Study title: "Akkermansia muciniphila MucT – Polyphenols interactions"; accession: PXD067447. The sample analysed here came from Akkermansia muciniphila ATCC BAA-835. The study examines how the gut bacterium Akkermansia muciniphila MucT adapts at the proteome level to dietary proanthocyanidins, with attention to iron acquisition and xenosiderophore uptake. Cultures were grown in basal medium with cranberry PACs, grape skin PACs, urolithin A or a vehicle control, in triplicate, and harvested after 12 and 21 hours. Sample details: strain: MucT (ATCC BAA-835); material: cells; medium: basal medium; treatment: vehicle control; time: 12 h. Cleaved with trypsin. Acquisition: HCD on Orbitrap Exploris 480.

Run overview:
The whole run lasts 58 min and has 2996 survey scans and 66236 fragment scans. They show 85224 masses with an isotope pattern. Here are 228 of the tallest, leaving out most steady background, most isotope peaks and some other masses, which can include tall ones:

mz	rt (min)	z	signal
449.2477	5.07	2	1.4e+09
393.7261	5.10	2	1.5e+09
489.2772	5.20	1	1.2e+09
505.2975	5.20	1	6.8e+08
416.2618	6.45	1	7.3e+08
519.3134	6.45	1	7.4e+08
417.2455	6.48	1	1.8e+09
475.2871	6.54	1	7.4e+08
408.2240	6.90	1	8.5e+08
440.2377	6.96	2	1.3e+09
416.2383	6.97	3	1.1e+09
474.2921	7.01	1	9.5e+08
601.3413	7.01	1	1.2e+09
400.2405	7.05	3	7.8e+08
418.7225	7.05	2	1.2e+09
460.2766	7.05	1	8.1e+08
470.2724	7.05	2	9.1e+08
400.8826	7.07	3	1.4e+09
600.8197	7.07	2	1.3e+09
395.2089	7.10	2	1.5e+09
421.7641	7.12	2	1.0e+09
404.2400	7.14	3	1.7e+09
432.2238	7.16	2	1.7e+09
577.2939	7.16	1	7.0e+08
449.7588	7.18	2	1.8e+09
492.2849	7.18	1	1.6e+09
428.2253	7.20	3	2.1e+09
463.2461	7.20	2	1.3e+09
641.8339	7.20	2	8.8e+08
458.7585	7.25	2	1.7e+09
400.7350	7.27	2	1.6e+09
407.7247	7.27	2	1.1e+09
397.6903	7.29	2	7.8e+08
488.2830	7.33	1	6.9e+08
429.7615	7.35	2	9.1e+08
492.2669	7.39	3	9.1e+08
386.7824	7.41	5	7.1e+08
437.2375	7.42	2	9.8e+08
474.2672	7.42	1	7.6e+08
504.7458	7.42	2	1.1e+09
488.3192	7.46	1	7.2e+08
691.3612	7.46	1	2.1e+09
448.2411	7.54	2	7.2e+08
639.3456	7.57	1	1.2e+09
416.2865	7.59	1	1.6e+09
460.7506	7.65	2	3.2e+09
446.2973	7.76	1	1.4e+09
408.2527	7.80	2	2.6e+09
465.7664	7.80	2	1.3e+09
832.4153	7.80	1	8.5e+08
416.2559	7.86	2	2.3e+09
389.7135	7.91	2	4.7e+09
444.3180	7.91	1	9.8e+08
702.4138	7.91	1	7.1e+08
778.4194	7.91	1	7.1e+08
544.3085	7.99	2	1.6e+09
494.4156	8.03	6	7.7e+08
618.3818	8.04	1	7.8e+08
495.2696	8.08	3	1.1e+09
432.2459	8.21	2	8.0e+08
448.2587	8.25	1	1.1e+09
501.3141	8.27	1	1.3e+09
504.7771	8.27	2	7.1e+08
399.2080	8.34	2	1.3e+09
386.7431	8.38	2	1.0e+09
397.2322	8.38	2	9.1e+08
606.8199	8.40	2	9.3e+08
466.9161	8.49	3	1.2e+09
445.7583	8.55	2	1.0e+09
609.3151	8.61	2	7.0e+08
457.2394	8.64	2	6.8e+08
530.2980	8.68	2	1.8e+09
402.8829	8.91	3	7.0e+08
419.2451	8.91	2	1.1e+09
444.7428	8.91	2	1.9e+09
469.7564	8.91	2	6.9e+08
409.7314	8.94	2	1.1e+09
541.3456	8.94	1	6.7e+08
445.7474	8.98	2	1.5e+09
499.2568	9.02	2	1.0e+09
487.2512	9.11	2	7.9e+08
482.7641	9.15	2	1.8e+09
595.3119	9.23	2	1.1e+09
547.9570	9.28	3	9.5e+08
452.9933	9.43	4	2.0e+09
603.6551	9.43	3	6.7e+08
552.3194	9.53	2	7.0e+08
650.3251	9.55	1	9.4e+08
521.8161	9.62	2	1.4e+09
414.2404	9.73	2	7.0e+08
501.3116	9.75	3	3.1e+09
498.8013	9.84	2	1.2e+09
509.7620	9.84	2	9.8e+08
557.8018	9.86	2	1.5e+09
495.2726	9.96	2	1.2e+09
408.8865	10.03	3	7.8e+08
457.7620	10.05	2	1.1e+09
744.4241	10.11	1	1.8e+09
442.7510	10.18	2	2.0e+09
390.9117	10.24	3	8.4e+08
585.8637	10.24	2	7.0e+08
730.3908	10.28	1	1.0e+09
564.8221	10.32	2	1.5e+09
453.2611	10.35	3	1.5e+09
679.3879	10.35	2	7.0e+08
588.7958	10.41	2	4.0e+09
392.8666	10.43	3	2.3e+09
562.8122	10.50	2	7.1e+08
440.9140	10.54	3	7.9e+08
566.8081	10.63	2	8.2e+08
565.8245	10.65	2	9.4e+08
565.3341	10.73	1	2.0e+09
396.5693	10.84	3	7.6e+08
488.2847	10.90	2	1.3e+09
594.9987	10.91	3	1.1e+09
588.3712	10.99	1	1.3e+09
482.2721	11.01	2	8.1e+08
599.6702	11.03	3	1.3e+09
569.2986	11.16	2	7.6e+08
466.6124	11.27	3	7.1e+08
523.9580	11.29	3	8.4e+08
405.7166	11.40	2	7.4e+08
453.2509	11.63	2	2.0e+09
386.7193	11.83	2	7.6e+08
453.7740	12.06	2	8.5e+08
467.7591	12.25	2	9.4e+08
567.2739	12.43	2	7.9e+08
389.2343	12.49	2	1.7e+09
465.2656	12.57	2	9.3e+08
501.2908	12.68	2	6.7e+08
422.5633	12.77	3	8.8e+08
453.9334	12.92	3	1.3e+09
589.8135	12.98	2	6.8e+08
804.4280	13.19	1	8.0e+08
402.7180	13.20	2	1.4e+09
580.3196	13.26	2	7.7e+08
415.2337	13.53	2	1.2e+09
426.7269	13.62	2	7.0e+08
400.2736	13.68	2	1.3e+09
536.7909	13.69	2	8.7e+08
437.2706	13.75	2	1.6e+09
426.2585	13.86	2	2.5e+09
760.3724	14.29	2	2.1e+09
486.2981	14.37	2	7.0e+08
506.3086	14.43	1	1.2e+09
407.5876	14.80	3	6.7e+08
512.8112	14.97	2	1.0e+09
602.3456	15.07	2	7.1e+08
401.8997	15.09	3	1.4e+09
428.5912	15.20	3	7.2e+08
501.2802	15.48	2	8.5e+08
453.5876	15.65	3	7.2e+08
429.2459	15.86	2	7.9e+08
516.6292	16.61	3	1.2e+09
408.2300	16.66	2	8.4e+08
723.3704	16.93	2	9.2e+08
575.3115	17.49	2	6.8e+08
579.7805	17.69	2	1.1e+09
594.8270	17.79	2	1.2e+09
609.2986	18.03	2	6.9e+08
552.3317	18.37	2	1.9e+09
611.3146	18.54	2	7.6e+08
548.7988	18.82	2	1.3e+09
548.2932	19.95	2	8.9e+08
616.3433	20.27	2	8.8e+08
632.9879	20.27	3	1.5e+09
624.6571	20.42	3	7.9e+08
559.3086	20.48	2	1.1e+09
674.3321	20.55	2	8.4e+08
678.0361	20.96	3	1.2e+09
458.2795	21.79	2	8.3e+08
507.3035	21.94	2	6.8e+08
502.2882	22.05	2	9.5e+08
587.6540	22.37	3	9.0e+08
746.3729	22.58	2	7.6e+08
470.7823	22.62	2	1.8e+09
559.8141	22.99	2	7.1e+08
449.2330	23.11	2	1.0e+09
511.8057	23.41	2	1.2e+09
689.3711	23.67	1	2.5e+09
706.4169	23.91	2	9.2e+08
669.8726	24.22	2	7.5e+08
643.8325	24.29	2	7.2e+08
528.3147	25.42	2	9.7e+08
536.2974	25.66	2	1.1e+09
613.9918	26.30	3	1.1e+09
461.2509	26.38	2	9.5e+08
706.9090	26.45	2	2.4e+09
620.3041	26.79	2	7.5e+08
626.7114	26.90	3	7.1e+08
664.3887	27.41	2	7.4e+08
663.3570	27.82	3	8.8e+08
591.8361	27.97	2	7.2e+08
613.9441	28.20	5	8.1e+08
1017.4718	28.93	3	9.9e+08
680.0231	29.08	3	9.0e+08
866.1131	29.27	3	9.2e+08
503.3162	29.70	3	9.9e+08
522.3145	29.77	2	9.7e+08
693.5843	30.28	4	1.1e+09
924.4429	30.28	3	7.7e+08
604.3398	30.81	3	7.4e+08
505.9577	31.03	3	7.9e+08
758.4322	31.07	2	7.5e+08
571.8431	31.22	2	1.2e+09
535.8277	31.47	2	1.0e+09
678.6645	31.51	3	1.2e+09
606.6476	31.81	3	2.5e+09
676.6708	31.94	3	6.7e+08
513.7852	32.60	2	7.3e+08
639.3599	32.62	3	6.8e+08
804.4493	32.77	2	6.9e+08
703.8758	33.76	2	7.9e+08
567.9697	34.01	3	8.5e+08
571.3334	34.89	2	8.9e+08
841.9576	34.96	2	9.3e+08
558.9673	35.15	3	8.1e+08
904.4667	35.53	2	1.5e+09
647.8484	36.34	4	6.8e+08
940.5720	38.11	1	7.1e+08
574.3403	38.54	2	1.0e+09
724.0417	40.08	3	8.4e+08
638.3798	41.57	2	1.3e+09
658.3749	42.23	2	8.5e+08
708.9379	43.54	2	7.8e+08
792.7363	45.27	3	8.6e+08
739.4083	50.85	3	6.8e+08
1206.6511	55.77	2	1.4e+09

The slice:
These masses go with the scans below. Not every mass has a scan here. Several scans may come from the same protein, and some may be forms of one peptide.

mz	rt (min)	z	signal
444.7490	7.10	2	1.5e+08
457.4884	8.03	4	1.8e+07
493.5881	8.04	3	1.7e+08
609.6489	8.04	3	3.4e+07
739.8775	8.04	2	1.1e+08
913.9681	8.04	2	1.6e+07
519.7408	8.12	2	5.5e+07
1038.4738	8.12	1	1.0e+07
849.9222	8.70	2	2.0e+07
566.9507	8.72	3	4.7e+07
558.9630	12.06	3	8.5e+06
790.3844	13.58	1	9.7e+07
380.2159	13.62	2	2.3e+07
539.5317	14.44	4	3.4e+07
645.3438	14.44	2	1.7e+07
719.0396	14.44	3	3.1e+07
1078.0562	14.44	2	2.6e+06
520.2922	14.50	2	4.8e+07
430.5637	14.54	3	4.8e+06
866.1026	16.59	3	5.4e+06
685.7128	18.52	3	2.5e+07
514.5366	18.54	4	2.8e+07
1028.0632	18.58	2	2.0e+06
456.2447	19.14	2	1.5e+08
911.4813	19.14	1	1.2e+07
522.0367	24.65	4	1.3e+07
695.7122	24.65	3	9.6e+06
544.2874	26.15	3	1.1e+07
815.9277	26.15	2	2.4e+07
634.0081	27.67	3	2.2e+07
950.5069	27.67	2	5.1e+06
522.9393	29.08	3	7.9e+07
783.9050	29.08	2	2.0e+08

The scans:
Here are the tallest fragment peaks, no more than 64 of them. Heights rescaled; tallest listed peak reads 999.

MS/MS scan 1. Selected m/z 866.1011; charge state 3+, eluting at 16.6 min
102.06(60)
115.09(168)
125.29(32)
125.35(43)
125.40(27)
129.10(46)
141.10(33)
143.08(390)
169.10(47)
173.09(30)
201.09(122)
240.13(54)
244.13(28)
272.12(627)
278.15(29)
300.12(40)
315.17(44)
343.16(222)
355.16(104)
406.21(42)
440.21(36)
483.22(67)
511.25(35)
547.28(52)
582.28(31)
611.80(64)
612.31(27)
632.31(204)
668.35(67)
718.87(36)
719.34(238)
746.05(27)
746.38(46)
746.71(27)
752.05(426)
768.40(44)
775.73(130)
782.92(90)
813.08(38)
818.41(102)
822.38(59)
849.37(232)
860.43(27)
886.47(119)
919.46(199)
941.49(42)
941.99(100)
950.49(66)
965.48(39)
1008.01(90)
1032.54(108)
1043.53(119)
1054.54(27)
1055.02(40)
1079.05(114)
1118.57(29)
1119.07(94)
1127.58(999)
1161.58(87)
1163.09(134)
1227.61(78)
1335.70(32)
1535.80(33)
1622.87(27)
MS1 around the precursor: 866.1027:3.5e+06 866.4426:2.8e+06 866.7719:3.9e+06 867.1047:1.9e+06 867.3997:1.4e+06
Marked peaks: 278.15: y2, 406.21: y3, 632.31: y5, 719.34: y6, 818.41: y7, 919.46: y8, 1032.54: y9, 1161.58: y10, 886.47: y15(2+), 950.49: y16(2+), 1008.01: y17(2+), 1043.53: y18(2+), 1079.05: y19(2+), 1127.58: y20(2+), 1163.09: y21(2+), 775.73: y21(3+), 1227.61: y22(2+), 143.08: b2, 272.12: b3, 343.16: b4, 440.21: b5, 511.25: b6, 582.28: b7, 129.10: y1-H2O, 941.49: y16-H2O(2+), 941.99: y16-NH3(2+), 1118.57: y20-H2O(2+), 1119.07: y20-NH3(2+), 115.09: a2, 244.13: a3, 315.17: a4, 860.43: parent-NH3(3+), 141.10: internal AP-CO, 169.10: internal AP, 173.09: internal AE-CO, 201.09: internal AE, 240.13: internal APA, 355.16: internal PEQ, 102.06: immonium E
Putative peptide: AAEAPAADQPKQEKEITVSPEQMK (0.99)
Source protein: Peptidyl-prolyl cis-trans isomerase (Amuc_1282, B2URM2)

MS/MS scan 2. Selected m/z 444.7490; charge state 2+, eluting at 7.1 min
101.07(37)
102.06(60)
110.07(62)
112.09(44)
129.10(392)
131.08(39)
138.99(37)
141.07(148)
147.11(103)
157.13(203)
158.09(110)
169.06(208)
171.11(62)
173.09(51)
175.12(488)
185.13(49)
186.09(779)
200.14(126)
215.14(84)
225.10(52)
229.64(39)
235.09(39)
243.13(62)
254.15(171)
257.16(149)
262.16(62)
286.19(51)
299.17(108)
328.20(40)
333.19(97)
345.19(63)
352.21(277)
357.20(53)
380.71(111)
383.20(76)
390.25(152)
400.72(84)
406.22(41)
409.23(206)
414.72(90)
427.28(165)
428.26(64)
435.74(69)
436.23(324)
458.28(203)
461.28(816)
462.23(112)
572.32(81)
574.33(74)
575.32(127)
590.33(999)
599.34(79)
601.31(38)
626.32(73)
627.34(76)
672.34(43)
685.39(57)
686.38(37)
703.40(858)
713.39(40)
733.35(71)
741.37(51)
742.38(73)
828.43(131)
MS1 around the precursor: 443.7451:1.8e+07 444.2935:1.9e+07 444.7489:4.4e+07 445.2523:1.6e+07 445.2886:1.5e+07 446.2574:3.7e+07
Marked peaks: 147.11: y1, 390.25: y3, 461.28: y4, 590.33: y5, 703.40: y6, 352.21: y6(2+), 409.23: y7(2+), 186.09: b2, 299.17: b3, 742.38: b7, 129.10: y1-H2O, 286.19: y2-NH3, 572.32: y5-H2O, 685.39: y6-H2O, 686.38: y6-NH3, 400.72: y7-NH3(2+), 169.06: b2-NH3, 158.09: a2, 215.14: internal LE-CO, 243.13: internal LE, 102.06: immonium E, 112.09: immonium R-NH3
Putative peptide: ANLEASRK (0.99)
Source protein: Peptidyl-prolyl cis-trans isomerase (Amuc_1282, B2URM2)

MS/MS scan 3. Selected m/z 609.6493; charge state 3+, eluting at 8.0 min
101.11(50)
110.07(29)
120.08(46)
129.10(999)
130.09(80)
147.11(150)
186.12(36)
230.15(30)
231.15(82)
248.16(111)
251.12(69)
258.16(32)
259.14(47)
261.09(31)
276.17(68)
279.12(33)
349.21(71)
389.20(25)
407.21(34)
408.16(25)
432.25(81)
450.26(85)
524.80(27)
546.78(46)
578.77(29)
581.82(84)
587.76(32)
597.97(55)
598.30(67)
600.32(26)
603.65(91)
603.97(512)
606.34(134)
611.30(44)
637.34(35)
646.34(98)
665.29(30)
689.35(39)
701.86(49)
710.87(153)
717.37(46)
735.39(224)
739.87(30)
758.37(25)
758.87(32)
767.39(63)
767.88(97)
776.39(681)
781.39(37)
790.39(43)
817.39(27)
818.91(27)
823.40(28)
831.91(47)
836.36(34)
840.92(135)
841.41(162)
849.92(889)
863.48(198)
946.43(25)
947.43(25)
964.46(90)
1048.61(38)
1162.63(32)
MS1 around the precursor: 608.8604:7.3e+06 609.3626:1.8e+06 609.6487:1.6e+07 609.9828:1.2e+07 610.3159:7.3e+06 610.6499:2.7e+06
Marked peaks: 147.11: y1, 248.16: y2, 349.21: y3, 450.26: y4, 606.34: y6, 735.39: y7, 863.48: y8, 432.25: y8(2+), 1048.61: y10, 524.80: y10(2+), 1162.63: y11, 581.82: y11(2+), 646.34: y12(2+), 710.87: y13(2+), 776.39: y14(2+), 849.92: y15(2+), 276.17: b2, 407.21: b3, 665.29: b5, 836.36: b7, 964.46: b8, 546.78: b9(2+), 611.30: b10(2+), 689.35: b12(2+), 739.87: b13(2+), 790.39: b14(2+), 840.92: b15(2+), 129.10: y1-H2O, 130.09: y1-NH3, 230.15: y2-H2O, 717.37: y7-H2O, 637.34: y12-H2O(2+), 701.86: y13-H2O(2+), 767.39: y14-H2O(2+), 767.88: y14-NH3(2+), 841.41: y15-NH3(2+), 258.16: b2-H2O, 259.14: b2-NH3, 389.20: b3-H2O, 947.43: b8-NH3, 781.39: b14-H2O(2+), 831.91: b15-H2O(2+), 101.11: a1, 603.65: parent-H2O(3+), 603.97: parent-NH3(3+), 186.12: internal GK, 251.12: internal FM-CO, 261.09: internal ME, 279.12: internal FM, 408.16: internal FME, 120.08: immonium F
Putative peptide: KFMEENGKKEGVTTTK (0.99)
Source protein: Peptidyl-prolyl cis-trans isomerase (Amuc_1282, B2URM2)

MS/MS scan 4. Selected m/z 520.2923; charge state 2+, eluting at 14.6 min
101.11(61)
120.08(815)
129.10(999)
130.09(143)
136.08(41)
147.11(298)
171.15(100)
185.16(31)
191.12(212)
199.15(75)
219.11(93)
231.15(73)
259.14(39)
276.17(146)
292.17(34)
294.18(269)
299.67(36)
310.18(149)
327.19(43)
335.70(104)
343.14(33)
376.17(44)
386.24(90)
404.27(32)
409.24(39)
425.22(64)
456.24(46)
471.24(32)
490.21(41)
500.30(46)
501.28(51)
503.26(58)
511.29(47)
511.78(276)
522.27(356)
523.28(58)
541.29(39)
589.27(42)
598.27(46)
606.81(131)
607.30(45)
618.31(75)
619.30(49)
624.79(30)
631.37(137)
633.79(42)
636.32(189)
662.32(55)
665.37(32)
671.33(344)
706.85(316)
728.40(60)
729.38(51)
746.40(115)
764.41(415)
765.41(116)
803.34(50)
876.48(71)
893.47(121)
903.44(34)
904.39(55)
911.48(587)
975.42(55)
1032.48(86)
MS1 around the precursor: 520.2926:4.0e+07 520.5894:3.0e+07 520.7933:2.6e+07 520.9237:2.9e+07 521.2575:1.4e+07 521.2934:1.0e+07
Marked peaks: 147.11: y1, 294.18: y2, 425.22: y3, 522.27: y4, 636.32: y5, 764.41: y6, 911.48: y7, 456.24: y7(2+), 276.17: b2, 404.27: b3, 746.40: b6, 893.47: b7, 129.10: y1-H2O, 130.09: y1-NH3, 259.14: b2-NH3, 500.30: b4-H2O, 501.28: b4-NH3, 299.67: b5-NH3(2+), 728.40: b6-H2O, 101.11: a1, 511.29: parent-H2O(2+), 511.78: parent-NH3(2+), 343.14: internal NPM, 376.17: internal PMF, 471.24: internal KNPM, 490.21: internal NPMF, 120.08: immonium F
Putative peptide: KFKNPMFK (0.99)
Source protein: Peptidyl-prolyl cis-trans isomerase (Amuc_1282, B2URM2)

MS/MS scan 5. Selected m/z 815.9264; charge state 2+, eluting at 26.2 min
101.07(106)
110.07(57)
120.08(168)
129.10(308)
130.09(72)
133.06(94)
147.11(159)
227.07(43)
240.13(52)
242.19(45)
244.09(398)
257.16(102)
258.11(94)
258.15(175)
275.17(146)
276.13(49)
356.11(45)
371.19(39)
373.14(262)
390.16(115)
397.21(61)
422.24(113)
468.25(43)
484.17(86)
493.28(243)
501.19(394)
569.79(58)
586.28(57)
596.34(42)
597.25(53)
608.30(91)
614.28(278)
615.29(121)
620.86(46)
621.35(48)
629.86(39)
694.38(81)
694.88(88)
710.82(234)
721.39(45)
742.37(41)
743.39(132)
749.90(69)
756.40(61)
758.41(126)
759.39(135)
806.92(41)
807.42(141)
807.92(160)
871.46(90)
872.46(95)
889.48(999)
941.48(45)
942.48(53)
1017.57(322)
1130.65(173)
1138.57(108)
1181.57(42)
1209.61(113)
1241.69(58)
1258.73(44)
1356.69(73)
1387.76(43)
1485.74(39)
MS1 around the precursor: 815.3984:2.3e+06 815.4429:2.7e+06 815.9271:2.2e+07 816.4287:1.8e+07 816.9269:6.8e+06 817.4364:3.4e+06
Marked peaks: 147.11: y1, 275.17: y2, 422.24: y3, 493.28: y4, 608.30: y5, 721.39: y6, 889.48: y8, 1017.57: y9, 1130.65: y10, 629.86: y11(2+), 1387.76: y12, 694.38: y12(2+), 758.41: y13(2+), 244.09: b2, 373.14: b3, 501.19: b4, 614.28: b5, 742.37: b6, 1138.57: b10, 569.79: b10(2+), 1209.61: b11, 1356.69: b12, 129.10: y1-H2O, 130.09: y1-NH3, 257.16: y2-H2O, 258.15: y2-NH3, 871.46: y8-H2O, 872.46: y8-NH3, 1241.69: y11-NH3, 620.86: y11-H2O(2+), 621.35: y11-NH3(2+), 749.90: y13-NH3(2+), 227.07: b2-NH3, 356.11: b3-NH3, 484.17: b4-NH3, 597.25: b5-NH3, 586.28: a5, 806.92: parent-H2O(2+), 807.42: parent-NH3(2+), 242.19: internal LK, 258.11: internal QE, 276.13: internal FQ, 371.19: internal EQL, 397.21: internal PALD, 101.07: immonium Q, 120.08: immonium F, 694.88: y12(2+) 13C, 807.92: parent-NH3(2+) 13C
Putative peptide: DQEQLKPALDAFQK (0.99)
Source protein: Peptidyl-prolyl cis-trans isomerase (Amuc_1282, B2URM2)

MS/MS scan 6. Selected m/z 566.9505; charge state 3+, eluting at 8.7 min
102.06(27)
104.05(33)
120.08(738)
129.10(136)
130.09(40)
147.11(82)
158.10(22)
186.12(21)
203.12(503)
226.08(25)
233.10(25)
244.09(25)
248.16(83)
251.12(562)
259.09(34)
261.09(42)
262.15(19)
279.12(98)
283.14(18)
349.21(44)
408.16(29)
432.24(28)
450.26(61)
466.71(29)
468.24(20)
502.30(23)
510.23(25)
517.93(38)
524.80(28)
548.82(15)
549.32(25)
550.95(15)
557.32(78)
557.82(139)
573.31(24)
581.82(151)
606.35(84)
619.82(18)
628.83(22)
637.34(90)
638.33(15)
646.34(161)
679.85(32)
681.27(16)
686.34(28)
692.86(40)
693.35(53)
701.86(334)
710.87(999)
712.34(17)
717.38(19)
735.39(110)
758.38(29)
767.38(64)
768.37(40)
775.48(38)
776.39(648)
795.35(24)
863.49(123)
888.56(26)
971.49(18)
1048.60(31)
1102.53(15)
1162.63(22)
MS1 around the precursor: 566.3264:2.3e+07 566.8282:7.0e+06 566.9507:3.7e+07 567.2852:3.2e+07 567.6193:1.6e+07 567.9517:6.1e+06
Compared with scan 3, the neutral mass is about 128.10 Da lighter. The peaks in common include scan 3's y8(2+), y10, y10(2+), y11, y11(2+), y12(2+), y13(2+) and y14(2+). Moved by the same mass: that scan's b3 to 279.12 (b2 here).
Marked peaks: 147.11: y1, 248.16: y2, 349.21: y3, 450.26: y4, 606.35: y6, 735.39: y7, 863.49: y8, 432.24: y8(2+), 1048.60: y10, 524.80: y10(2+), 1162.63: y11, 581.82: y11(2+), 646.34: y12(2+), 710.87: y13(2+), 776.39: y14(2+), 517.93: y14(3+), 279.12: b2, 408.16: b3, 129.10: y1-H2O, 130.09: y1-NH3, 717.38: y7-H2O, 573.31: y11-NH3(2+), 637.34: y12-H2O(2+), 701.86: y13-H2O(2+), 767.38: y14-H2O(2+), 251.12: a2, 186.12: internal GK, 226.08: internal EN-H2O, 233.10: internal ME-CO, 244.09: internal EN, 259.09: internal EE, 261.09: internal ME, 102.06: immonium E, 104.05: immonium M, 120.08: immonium F
Putative peptide: FMEENGKKEGVTTTK (0.99)
Source protein: Peptidyl-prolyl cis-trans isomerase (Amuc_1282, B2URM2)

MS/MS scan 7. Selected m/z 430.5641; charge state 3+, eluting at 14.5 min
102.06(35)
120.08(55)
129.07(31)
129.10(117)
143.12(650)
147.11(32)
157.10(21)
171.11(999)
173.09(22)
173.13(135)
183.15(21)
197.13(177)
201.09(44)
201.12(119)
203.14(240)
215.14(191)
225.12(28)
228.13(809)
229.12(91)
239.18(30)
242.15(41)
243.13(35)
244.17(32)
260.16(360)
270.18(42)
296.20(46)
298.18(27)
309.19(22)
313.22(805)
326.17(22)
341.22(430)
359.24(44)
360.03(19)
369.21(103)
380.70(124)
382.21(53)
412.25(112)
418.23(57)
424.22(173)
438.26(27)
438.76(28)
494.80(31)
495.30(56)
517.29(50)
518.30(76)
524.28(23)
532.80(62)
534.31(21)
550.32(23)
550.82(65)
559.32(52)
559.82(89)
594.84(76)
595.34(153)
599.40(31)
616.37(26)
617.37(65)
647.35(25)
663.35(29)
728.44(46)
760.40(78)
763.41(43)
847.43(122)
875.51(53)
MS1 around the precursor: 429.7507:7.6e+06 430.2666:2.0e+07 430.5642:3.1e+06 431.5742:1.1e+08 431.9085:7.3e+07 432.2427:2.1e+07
Marked peaks: 147.11: y1, 534.31: y4, 663.35: y5, 760.40: y6, 380.70: y6(2+), 847.43: y7, 424.22: y7(2+), 524.28: y9(2+), 243.13: b2, 129.10: y1-H2O, 225.12: b2-H2O, 326.17: b3-H2O, 102.06: a1, 215.14: a2
Putative peptide: EITVSPEQMKK (0.90)
Source protein: Peptidyl-prolyl cis-trans isomerase (Amuc_1282, B2URM2)

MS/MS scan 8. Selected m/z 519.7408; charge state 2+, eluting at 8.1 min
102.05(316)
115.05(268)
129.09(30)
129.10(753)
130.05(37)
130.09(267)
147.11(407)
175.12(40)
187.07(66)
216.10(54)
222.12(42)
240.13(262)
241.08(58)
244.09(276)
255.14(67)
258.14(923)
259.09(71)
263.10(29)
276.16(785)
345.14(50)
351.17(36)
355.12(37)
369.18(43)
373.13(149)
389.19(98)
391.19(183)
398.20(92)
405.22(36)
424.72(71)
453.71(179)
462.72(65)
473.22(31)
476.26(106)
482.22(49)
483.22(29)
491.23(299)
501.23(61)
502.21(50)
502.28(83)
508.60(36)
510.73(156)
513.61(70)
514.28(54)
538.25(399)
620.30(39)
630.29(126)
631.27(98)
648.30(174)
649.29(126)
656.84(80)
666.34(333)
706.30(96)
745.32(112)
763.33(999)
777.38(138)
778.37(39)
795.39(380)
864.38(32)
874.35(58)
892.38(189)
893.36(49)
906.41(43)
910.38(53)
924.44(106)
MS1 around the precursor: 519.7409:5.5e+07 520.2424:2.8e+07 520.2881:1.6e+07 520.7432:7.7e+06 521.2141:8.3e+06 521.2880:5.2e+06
Marked peaks: 147.11: y1, 276.16: y2, 391.19: y3, 538.25: y4, 666.34: y5, 795.39: y6, 398.20: y6(2+), 924.44: y7, 462.72: y7(2+), 491.23: y8(2+), 115.05: b2, 244.09: b3, 373.13: b4, 501.23: b5, 648.30: b6, 763.33: b7, 892.38: b8, 129.10: y1-H2O, 130.09: y1-NH3, 258.14: y2-H2O, 777.38: y6-H2O, 778.37: y6-NH3, 389.19: y6-H2O(2+), 906.41: y7-H2O, 453.71: y7-H2O(2+), 482.22: y8-H2O(2+), 355.12: b4-H2O, 483.22: b5-H2O, 630.29: b6-H2O, 631.27: b6-NH3, 745.32: b7-H2O, 874.35: b8-H2O, 216.10: a3, 345.14: a4, 620.30: a6, 510.73: parent-H2O(2+), 187.07: internal GE, 241.08: internal EE-H2O, 259.09: internal EE, 263.10: internal FD, 405.22: internal EKF, 102.05: immonium E
Putative peptide: GGEEKFDEK (0.99)
Source protein: Peptidyl-prolyl cis-trans isomerase (Amuc_1282, B2URM2)

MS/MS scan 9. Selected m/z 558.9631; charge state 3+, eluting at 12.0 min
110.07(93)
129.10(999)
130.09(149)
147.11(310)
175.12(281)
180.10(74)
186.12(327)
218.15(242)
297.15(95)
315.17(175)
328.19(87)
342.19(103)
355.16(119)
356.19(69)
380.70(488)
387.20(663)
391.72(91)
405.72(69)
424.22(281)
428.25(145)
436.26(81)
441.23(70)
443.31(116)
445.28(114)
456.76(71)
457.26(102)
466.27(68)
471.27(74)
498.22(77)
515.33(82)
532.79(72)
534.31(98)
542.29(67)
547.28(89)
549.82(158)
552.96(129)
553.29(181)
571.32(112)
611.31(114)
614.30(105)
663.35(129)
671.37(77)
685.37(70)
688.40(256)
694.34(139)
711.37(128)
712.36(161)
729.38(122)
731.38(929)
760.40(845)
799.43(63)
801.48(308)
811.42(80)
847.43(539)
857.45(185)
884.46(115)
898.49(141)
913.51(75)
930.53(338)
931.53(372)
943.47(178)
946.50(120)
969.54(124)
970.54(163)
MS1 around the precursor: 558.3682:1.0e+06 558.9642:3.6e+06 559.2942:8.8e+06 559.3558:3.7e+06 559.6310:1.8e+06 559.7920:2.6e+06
Against scan 7, the neutral mass is about 385.20 Da heavier. Shared peaks include that scan's y1, y4, y5, y6, y6(2+), y7 and y7(2+).
Marked peaks: 147.11: y1, 534.31: y4, 663.35: y5, 760.40: y6, 380.70: y6(2+), 847.43: y7, 424.22: y7(2+), 946.50: y8, 729.38: b6, 129.10: y1-H2O, 130.09: y1-NH3, 498.22: b4-NH3, 611.31: b5-NH3, 711.37: b6-H2O, 712.36: b6-NH3, 356.19: b6-H2O(2+), 811.42: b7-NH3, 405.72: b7-H2O(2+), 552.96: parent-H2O(3+), 355.16: internal PEQ, 614.30: internal PEQMK, 553.29: parent-H2O(3+) 13C
Putative peptide: QEKEITVSPEQMKK (0.90)
Source protein: Peptidyl-prolyl cis-trans isomerase (Amuc_1282, B2URM2)

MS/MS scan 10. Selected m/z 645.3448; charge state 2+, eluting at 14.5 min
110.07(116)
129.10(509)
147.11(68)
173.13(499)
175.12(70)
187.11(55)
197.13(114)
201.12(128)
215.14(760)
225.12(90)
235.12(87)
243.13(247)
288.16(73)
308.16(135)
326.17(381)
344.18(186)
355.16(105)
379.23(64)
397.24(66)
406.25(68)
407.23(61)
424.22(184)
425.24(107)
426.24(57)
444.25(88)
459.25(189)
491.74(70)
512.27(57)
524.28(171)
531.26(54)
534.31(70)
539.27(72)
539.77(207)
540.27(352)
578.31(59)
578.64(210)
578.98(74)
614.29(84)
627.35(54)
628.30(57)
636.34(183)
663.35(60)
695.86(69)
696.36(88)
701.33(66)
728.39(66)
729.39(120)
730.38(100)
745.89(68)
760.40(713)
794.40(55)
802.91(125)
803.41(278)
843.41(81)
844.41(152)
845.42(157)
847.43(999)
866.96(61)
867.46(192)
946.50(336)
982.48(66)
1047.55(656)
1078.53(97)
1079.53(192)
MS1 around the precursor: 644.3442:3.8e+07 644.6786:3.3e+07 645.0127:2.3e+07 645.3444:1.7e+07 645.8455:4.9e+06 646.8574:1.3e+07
The same neutral mass as scan 7, at another charge and at about the same time. The peaks in common include that scan's b2, y1, y4, y5, y6, y7, y7(2+) and y9(2+).
Marked peaks: 147.11: y1, 406.25: y3, 534.31: y4, 663.35: y5, 760.40: y6, 847.43: y7, 424.22: y7(2+), 946.50: y8, 1047.55: y9, 524.28: y9(2+), 243.13: b2, 344.18: b3, 129.10: y1-H2O, 225.12: b2-H2O, 326.17: b3-H2O, 425.24: b4-H2O, 512.27: b5-H2O, 215.14: a2, 636.34: parent-H2O(2+), 173.13: internal TV-CO, 187.11: internal VS, 201.12: internal TV, 288.16: internal TVS, 355.16: internal PEQ, 614.29: internal PEQMK
Putative peptide: EITVSPEQMKK (0.99)
Source protein: Peptidyl-prolyl cis-trans isomerase (Amuc_1282, B2URM2)

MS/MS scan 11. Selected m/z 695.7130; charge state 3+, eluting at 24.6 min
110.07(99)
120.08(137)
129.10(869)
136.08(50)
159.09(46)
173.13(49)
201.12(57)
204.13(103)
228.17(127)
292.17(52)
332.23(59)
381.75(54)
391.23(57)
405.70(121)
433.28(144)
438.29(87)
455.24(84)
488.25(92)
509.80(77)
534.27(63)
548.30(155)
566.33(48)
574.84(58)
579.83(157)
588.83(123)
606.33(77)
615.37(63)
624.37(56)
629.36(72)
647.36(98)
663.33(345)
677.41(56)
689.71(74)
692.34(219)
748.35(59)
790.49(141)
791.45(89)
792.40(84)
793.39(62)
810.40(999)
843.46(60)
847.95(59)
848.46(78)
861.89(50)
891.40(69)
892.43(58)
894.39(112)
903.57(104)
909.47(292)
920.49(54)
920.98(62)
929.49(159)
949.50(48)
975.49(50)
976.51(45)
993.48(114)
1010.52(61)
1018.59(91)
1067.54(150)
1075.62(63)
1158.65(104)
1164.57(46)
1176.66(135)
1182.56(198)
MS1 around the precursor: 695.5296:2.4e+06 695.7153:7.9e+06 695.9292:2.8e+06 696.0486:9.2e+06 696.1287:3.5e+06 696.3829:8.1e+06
Marked peaks: 204.13: y2, 332.23: y3, 433.28: y4, 548.30: y5, 663.33: y6, 810.40: y7, 405.70: y7(2+), 909.47: y8, 455.24: y8(2+), 1010.52: y9, 1067.54: y10, 534.27: y10(2+), 1182.56: y11, 847.95: y16(2+), 929.49: y17(2+), 228.17: b2, 391.23: b3, 677.41: b6, 790.49: b7, 903.57: b8, 1018.59: b9, 509.80: b9(2+), 1075.62: b10, 1176.66: b11, 588.83: b11(2+), 129.10: y1-H2O, 993.48: y9-NH3, 920.49: y17-H2O(2+), 920.98: y17-NH3(2+), 1158.65: b11-H2O, 579.83: b11-H2O(2+), 629.36: b12-H2O(2+), 689.71: parent-H2O(3+), 173.13: internal TV-CO, 201.12: internal TV, 292.17: internal KY, 120.08: immonium F, 136.08: immonium Y, 848.46: y16(2+) 13C
Putative peptide: VKYKGTLLDGTVFDDTKGK (0.99)
Source protein: Peptidyl-prolyl cis-trans isomerase (Amuc_1282, B2URM2)

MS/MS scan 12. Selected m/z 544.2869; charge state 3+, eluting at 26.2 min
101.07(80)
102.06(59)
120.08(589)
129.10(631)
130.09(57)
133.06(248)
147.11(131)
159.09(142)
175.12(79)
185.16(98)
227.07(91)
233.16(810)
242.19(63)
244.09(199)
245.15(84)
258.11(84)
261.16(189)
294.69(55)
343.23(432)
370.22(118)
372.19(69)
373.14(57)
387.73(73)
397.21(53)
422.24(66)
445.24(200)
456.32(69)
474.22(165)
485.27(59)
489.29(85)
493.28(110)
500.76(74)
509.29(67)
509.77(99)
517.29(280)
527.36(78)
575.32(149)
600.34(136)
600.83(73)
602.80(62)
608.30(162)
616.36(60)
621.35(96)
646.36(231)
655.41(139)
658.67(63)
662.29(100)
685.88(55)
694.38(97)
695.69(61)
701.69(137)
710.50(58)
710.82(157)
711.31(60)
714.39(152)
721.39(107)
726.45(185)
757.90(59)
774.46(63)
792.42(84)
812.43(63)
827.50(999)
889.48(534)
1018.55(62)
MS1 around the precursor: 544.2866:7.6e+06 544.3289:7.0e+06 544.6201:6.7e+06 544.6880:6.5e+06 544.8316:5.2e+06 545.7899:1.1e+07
Same neutral mass as scan 5, in a different charge state and at about the same time. Recurring here: scan 5's b3, y1, y3, y4, y5, y6, y8 and y12(2+).
Marked peaks: 147.11: y1, 422.24: y3, 493.28: y4, 608.30: y5, 721.39: y6, 792.42: y7, 889.48: y8, 445.24: y8(2+), 509.29: y9(2+), 694.38: y12(2+), 244.09: b2, 373.14: b3, 129.10: y1-H2O, 130.09: y1-NH3, 621.35: y11-NH3(2+), 227.07: b2-NH3, 397.21: internal PALD, 101.07: immonium Q, 102.06: immonium E, 120.08: immonium F
Putative peptide: DQEQLKPALDAFQK (0.99)
Source protein: Peptidyl-prolyl cis-trans isomerase (Amuc_1282, B2URM2)
Probably mixed in: FITAQALPVK, charge 2, m/z 544.33; its peaks: 261.16: b2, 343.23: y3, 456.32: y4, 527.36: y5, 655.41: y6, 726.45: y7, 827.50: y8

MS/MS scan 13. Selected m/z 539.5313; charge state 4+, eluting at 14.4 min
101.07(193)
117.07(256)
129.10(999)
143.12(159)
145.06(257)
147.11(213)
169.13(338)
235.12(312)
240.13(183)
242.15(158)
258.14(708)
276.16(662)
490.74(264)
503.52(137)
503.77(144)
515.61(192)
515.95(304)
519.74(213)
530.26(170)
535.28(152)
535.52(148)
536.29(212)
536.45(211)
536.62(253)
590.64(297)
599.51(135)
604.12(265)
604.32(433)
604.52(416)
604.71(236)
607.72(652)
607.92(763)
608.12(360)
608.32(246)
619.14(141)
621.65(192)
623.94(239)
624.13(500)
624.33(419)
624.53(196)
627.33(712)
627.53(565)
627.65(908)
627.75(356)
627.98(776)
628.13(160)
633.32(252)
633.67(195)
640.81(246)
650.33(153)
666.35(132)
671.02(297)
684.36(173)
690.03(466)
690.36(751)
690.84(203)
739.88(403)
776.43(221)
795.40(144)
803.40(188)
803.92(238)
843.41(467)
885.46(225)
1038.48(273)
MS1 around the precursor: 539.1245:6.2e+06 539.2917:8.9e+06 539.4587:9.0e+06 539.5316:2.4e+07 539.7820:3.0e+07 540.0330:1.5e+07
Against scan 8, the neutral mass is about 1116.63 Da heavier. The peaks in common include that scan's y1, y2 and y5.
Marked peaks: 147.11: y1, 276.16: y2, 666.35: y5, 1038.48: y9, 519.74: y9(2+), 640.81: y11(2+), 739.88: y13(2+), 536.29: y14(3+), 885.46: y15(2+), 590.64: y15(3+), 633.32: y16(3+), 671.02: y17(3+), 503.52: y17(4+), 690.03: y18(3+), 145.06: b2, 258.14: b3, 776.43: b7, 627.33: b17(3+), 129.10: y1-H2O, 240.13: b3-H2O, 117.07: a2, 101.07: immonium Q, 503.77: y17(4+) 13C, 536.62: y14(3+) 13C
Putative peptide: SGLQYKVVNKGGEEKFDEK (0.99)
Source protein: Peptidyl-prolyl cis-trans isomerase (Amuc_1282, B2URM2)

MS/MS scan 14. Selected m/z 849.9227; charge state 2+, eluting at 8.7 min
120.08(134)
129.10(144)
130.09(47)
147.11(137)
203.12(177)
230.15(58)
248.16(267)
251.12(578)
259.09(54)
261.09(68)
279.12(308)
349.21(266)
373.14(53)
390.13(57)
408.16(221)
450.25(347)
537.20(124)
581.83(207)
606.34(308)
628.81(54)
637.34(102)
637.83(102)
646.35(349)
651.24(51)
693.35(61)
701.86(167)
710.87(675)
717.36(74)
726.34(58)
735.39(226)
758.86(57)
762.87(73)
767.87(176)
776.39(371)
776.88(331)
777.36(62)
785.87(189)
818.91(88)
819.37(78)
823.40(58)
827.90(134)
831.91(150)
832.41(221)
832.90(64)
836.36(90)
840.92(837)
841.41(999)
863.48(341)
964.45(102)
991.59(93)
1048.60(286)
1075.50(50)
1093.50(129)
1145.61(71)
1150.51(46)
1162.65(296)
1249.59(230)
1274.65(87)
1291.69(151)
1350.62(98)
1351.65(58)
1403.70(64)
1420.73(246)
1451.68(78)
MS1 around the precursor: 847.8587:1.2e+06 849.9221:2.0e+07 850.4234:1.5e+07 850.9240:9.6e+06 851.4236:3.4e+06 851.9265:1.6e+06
Same neutral mass as scan 6, in a different charge state and at about the same time. Shared peaks include scan 6's y7, y8, y10, y11, y11(2+), y12(2+), y13(2+) and y14(2+).
Marked peaks: 147.11: y1, 248.16: y2, 349.21: y3, 450.25: y4, 606.34: y6, 735.39: y7, 863.48: y8, 991.59: y9, 1048.60: y10, 1162.65: y11, 581.83: y11(2+), 1291.69: y12, 646.35: y12(2+), 1420.73: y13, 710.87: y13(2+), 776.39: y14(2+), 279.12: b2, 408.16: b3, 537.20: b4, 651.24: b5, 836.36: b7, 964.45: b8, 1093.50: b9, 1150.51: b10, 1249.59: b11, 1350.62: b12, 1451.68: b13, 726.34: b13(2+), 776.88: b14(2+), 129.10: y1-H2O, 130.09: y1-NH3, 230.15: y2-H2O, 1145.61: y11-NH3, 1274.65: y12-NH3, 637.34: y12-H2O(2+), 637.83: y12-NH3(2+), 1403.70: y13-NH3, 701.86: y13-H2O(2+), 1075.50: b9-H2O, 767.87: b14-H2O(2+), 251.12: a2, 840.92: parent-H2O(2+), 841.41: parent-NH3(2+), 259.09: internal EE, 261.09: internal ME, 373.14: internal EEN, 390.13: internal MEE, 120.08: immonium F
Putative peptide: FMEENGKKEGVTTTK (0.99)
Source protein: Peptidyl-prolyl cis-trans isomerase (Amuc_1282, B2URM2)

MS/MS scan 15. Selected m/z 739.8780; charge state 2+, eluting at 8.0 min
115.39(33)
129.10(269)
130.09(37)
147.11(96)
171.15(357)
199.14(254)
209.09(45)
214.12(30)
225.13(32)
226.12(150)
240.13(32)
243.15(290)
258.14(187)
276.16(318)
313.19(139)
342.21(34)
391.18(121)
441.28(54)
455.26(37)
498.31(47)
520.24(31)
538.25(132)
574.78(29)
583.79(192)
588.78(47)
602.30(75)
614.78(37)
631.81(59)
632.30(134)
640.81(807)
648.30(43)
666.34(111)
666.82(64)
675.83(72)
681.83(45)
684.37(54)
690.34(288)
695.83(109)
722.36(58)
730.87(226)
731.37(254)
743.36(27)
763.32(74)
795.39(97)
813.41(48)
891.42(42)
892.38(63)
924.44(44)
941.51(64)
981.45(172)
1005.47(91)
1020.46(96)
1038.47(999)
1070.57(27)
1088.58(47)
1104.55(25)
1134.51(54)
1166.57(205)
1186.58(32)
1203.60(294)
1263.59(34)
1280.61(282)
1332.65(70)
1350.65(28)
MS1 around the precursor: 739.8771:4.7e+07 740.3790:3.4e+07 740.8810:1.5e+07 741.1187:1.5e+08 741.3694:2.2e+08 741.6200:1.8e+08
Against scan 8, the neutral mass is about 440.27 Da heavier. Shared peaks include scan 8's y1, y2, y3, y4, y5, y6 and y7. Moved by the same mass: scan 8's b3 to 684.37 (b7 here), b4 to 813.41 (b8 here), b5 to 941.51 (b9 here), b6 to 1088.58 (b10 here), b7 to 1203.60 (b11 here).
Marked peaks: 147.11: y1, 276.16: y2, 391.18: y3, 538.25: y4, 666.34: y5, 795.39: y6, 924.44: y7, 981.45: y8, 1038.47: y9, 1166.57: y10, 583.79: y10(2+), 1280.61: y11, 640.81: y11(2+), 690.34: y12(2+), 199.14: b2, 313.19: b3, 441.28: b4, 498.31: b5, 684.37: b7, 813.41: b8, 941.51: b9, 1088.58: b10, 1203.60: b11, 602.30: b11(2+), 1332.65: b12, 666.82: b12(2+), 129.10: y1-H2O, 130.09: y1-NH3, 258.14: y2-H2O, 520.24: y4-H2O, 1020.46: y9-H2O, 574.78: y10-H2O(2+), 1263.59: y11-NH3, 631.81: y11-H2O(2+), 632.30: y11-NH3(2+), 681.83: y12-NH3(2+), 1070.57: b10-H2O, 1186.58: b11-NH3, 171.15: a2, 730.87: parent-H2O(2+), 731.37: parent-NH3(2+), 214.12: internal VN, 243.15: internal NK, 342.21: internal VNK
Putative peptide: VVNKGGEEKFDEK (0.99)
Source protein: Peptidyl-prolyl cis-trans isomerase (Amuc_1282, B2URM2)

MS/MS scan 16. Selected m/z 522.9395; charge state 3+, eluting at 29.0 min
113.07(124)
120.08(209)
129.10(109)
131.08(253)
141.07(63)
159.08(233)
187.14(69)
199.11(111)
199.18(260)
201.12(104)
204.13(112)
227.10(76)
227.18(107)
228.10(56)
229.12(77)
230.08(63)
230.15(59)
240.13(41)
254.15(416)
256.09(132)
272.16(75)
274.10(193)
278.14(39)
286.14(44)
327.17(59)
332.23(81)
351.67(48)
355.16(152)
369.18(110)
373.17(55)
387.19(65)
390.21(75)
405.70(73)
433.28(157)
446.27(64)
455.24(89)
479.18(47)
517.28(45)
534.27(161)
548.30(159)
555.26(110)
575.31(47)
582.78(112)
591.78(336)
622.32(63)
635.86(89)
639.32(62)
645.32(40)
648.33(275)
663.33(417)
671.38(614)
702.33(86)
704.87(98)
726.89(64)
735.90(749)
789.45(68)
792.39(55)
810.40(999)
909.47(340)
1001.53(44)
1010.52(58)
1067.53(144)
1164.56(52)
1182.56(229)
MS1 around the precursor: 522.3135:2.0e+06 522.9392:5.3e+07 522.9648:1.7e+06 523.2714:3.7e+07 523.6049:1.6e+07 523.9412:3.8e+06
Compared with scan 11, this peptide measures about 518.32 Da lighter. The peaks in common include that scan's y7, y7(2+), y8, y8(2+), y9, y10, y10(2+) and y11. Moved by the same mass: scan 11's b7 to 272.16 (b3 here).
Marked peaks: 204.13: y2, 332.23: y3, 433.28: y4, 548.30: y5, 663.33: y6, 810.40: y7, 405.70: y7(2+), 909.47: y8, 455.24: y8(2+), 1010.52: y9, 1067.53: y10, 534.27: y10(2+), 1182.56: y11, 591.78: y11(2+), 648.33: y12(2+), 704.87: y13(2+), 159.08: b2, 272.16: b3, 129.10: y1-H2O, 645.32: y6-H2O, 792.39: y7-H2O, 1164.56: y11-H2O, 582.78: y11-H2O(2+), 639.32: y12-H2O(2+), 141.07: b2-H2O, 254.15: b3-H2O, 131.08: a2, 199.18: internal LL-CO, 201.12: internal TV, 227.18: internal LL, 229.12: internal LD, 230.15: internal TK, 256.09: internal DGT-H2O, 274.10: internal DGT, 286.14: internal LDG, 373.17: internal DGTV, 387.19: internal LDGT, 479.18: internal FDDT, 120.08: immonium F
Putative peptide: GTLLDGTVFDDTKGK (0.99)
Source protein: Peptidyl-prolyl cis-trans isomerase (Amuc_1282, B2URM2)

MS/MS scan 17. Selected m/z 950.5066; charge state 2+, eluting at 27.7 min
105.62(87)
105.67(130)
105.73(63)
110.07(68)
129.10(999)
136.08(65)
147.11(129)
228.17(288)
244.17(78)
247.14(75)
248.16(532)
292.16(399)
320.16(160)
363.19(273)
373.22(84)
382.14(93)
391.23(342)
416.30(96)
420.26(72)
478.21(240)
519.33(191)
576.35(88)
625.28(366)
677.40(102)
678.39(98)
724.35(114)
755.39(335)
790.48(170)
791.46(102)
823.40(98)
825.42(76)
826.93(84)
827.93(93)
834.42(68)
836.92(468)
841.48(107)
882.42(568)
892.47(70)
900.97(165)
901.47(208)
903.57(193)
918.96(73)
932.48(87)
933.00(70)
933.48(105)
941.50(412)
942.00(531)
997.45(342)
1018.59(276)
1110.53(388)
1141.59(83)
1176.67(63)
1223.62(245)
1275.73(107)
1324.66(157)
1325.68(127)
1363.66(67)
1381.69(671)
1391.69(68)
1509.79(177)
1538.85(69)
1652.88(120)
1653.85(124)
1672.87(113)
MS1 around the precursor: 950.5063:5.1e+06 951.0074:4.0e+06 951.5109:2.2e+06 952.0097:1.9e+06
Relative to scan 11, this peptide measures about 185.12 Da lighter. Shared peaks include that scan's b2, b3, b6, b7, b8, b9 and b11. Shifted by that mass: that scan's y3 to 147.11 (y1 here), y4 to 248.16 (y2 here), y5 to 363.19 (y3 here), y6 to 478.21 (y4 here), y7 to 625.28 (y5 here).
Marked peaks: 147.11: y1, 248.16: y2, 363.19: y3, 478.21: y4, 625.28: y5, 724.35: y6, 882.42: y8, 997.45: y9, 1110.53: y10, 1223.62: y11, 1324.66: y12, 1381.69: y13, 755.39: y14(2+), 836.92: y15(2+), 900.97: y16(2+), 228.17: b2, 391.23: b3, 519.33: b4, 576.35: b5, 677.40: b6, 790.48: b7, 903.57: b8, 1018.59: b9, 1176.67: b11, 1275.73: b12, 826.93: b15(2+), 129.10: y1-H2O, 1363.66: y13-H2O, 373.22: b3-H2O, 941.50: parent-H2O(2+), 942.00: parent-NH3(2+), 247.14: internal VF, 292.16: internal KY, 420.26: internal KYK, 136.08: immonium Y, 901.47: y16(2+) 13C
Putative peptide: VKYKGTLLDGTVFDDTK (0.99)
Source protein: Peptidyl-prolyl cis-trans isomerase (Amuc_1282, B2URM2)

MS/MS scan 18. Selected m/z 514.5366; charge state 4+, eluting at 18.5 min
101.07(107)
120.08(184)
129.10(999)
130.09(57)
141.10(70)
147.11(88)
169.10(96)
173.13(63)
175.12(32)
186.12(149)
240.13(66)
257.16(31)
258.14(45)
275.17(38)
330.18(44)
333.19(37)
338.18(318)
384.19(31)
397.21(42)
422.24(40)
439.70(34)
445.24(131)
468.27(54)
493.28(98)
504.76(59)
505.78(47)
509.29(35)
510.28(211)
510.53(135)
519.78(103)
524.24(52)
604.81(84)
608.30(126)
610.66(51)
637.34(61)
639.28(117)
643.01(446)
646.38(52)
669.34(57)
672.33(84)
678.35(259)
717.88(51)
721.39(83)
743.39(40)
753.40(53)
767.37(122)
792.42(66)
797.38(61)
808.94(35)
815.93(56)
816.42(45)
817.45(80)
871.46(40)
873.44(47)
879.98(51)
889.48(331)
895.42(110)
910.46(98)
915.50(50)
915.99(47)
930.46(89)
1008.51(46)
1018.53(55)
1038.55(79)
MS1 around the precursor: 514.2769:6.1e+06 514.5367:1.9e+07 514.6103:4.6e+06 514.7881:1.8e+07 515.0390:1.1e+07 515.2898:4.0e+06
Compared with scan 12, this peptide measures about 424.28 Da heavier. The peaks in common include scan 12's y3, y4, y5, y6, y7, y8, y8(2+) and y9(2+).
Marked peaks: 147.11: y1, 275.17: y2, 422.24: y3, 493.28: y4, 608.30: y5, 721.39: y6, 792.42: y7, 889.48: y8, 445.24: y8(2+), 509.29: y9(2+), 815.93: y14(2+), 879.98: y15(2+), 915.50: y16(2+), 610.66: y16(3+), 643.01: y17(3+), 1038.55: b9, 519.78: b9(2+), 817.45: b15(2+), 129.10: y1-H2O, 130.09: y1-NH3, 257.16: y2-H2O, 258.14: y2-NH3, 871.46: y8-H2O, 808.94: b15-NH3(2+), 510.28: parent-NH3(4+), 397.21: internal PALD, 101.07: immonium Q, 120.08: immonium F, 510.53: parent-NH3(4+) 13C
Putative peptide: KPAKDQEQLKPALDAFQK (0.99)
Source protein: Peptidyl-prolyl cis-trans isomerase (Amuc_1282, B2URM2)
Probably mixed in: GKFSIIQKDADYR, charge 3, m/z 514.28; its peaks: 175.12: y1, 186.12: b2, 333.19: b3, 338.18: y2, 639.28: y5, 767.37: y6, 895.42: y7, 1008.51: y8

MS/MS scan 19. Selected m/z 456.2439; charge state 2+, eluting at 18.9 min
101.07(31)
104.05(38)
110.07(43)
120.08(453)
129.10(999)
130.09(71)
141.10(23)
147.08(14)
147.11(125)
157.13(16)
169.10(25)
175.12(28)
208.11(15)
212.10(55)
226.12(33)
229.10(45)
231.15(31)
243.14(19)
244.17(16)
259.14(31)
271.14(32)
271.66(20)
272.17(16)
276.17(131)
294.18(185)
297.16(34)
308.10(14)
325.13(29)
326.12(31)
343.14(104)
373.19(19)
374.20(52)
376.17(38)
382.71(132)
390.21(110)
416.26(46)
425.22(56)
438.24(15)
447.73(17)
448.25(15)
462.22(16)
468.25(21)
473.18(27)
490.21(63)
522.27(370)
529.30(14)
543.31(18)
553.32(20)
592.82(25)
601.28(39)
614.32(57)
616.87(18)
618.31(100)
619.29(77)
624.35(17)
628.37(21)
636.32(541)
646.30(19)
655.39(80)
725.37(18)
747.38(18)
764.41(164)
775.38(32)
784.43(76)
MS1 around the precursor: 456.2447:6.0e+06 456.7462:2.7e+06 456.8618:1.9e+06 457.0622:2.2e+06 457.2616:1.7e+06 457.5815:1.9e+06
Against scan 4, this peptide measures about 128.10 Da lighter. Recurring here: that scan's y1, y2, y3, y4, y5 and y6. Moved by the same mass: scan 4's b3 to 276.17 (b2 here), b6 to 618.31 (b5 here).
Marked peaks: 147.11: y1, 294.18: y2, 425.22: y3, 522.27: y4, 636.32: y5, 764.41: y6, 382.71: y6(2+), 276.17: b2, 390.21: b3, 618.31: b5, 129.10: y1-H2O, 130.09: y1-NH3, 619.29: y5-NH3, 374.20: y6-NH3(2+), 259.14: b2-NH3, 373.19: b3-NH3, 601.28: b5-NH3, 447.73: parent-NH3(2+), 212.10: internal NP, 229.10: internal PM, 243.14: internal KN, 343.14: internal NPM, 376.17: internal PMF, 490.21: internal NPMF, 104.05: immonium M, 120.08: immonium F
Putative peptide: FKNPMFK (0.99)
Source protein: Peptidyl-prolyl cis-trans isomerase (Amuc_1282, B2URM2)

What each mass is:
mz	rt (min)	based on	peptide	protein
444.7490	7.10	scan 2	ANLEASRK	Peptidyl-prolyl cis-trans isomerase (B2URM2)
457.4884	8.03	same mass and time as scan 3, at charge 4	KFMEENGKKEGVTTTK	Peptidyl-prolyl cis-trans isomerase (B2URM2)
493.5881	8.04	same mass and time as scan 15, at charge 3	VVNKGGEEKFDEK	Peptidyl-prolyl cis-trans isomerase (B2URM2)
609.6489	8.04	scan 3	KFMEENGKKEGVTTTK	Peptidyl-prolyl cis-trans isomerase (B2URM2)
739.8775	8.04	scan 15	VVNKGGEEKFDEK	Peptidyl-prolyl cis-trans isomerase (B2URM2)
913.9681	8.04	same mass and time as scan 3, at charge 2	KFMEENGKKEGVTTTK	Peptidyl-prolyl cis-trans isomerase (B2URM2)
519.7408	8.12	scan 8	GGEEKFDEK	Peptidyl-prolyl cis-trans isomerase (B2URM2)
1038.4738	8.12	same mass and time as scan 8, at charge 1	GGEEKFDEK	Peptidyl-prolyl cis-trans isomerase (B2URM2)
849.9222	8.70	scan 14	FMEENGKKEGVTTTK	Peptidyl-prolyl cis-trans isomerase (B2URM2)
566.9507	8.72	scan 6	FMEENGKKEGVTTTK	Peptidyl-prolyl cis-trans isomerase (B2URM2)
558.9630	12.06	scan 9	QEKEITVSPEQMKK	Peptidyl-prolyl cis-trans isomerase (B2URM2)
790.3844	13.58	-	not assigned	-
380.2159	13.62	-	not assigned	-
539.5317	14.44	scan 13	SGLQYKVVNKGGEEKFDEK	Peptidyl-prolyl cis-trans isomerase (B2URM2)
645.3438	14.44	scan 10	EITVSPEQMKK	Peptidyl-prolyl cis-trans isomerase (B2URM2)
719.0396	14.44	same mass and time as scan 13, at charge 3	SGLQYKVVNKGGEEKFDEK	Peptidyl-prolyl cis-trans isomerase (B2URM2)
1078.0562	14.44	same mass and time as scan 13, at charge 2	SGLQYKVVNKGGEEKFDEK	Peptidyl-prolyl cis-trans isomerase (B2URM2)
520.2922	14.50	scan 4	KFKNPMFK	Peptidyl-prolyl cis-trans isomerase (B2URM2)
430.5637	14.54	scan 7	EITVSPEQMKK	Peptidyl-prolyl cis-trans isomerase (B2URM2)
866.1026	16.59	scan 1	AAEAPAADQPKQEKEITVSPEQMK	Peptidyl-prolyl cis-trans isomerase (B2URM2)
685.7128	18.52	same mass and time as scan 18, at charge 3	KPAKDQEQLKPALDAFQK	Peptidyl-prolyl cis-trans isomerase (B2URM2)
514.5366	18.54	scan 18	KPAKDQEQLKPALDAFQK	Peptidyl-prolyl cis-trans isomerase (B2URM2)
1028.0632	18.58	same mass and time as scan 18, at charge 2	KPAKDQEQLKPALDAFQK	Peptidyl-prolyl cis-trans isomerase (B2URM2)
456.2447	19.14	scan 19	FKNPMFK	Peptidyl-prolyl cis-trans isomerase (B2URM2)
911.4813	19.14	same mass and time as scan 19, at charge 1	FKNPMFK	Peptidyl-prolyl cis-trans isomerase (B2URM2)
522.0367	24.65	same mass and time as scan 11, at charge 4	VKYKGTLLDGTVFDDTKGK	Peptidyl-prolyl cis-trans isomerase (B2URM2)
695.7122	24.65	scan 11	VKYKGTLLDGTVFDDTKGK	Peptidyl-prolyl cis-trans isomerase (B2URM2)
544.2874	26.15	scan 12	DQEQLKPALDAFQK	Peptidyl-prolyl cis-trans isomerase (B2URM2)
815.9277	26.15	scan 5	DQEQLKPALDAFQK	Peptidyl-prolyl cis-trans isomerase (B2URM2)
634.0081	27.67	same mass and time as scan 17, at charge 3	VKYKGTLLDGTVFDDTK	Peptidyl-prolyl cis-trans isomerase (B2URM2)
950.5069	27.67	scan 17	VKYKGTLLDGTVFDDTK	Peptidyl-prolyl cis-trans isomerase (B2URM2)
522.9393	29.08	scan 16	GTLLDGTVFDDTKGK	Peptidyl-prolyl cis-trans isomerase (B2URM2)
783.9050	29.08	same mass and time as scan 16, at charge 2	GTLLDGTVFDDTKGK	Peptidyl-prolyl cis-trans isomerase (B2URM2)

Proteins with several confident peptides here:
- Scans 1, 2, 3, 4, 5, 6, 7, 8, 9, 10, 11, 12, 13, 14, 15, 16, 17, 18 and 19: 16 peptides of Peptidyl-prolyl cis-trans isomerase (Amuc_1282, B2URM2). These scans cover residues 26-50, 91-108 and 120-188 of its 277 residues.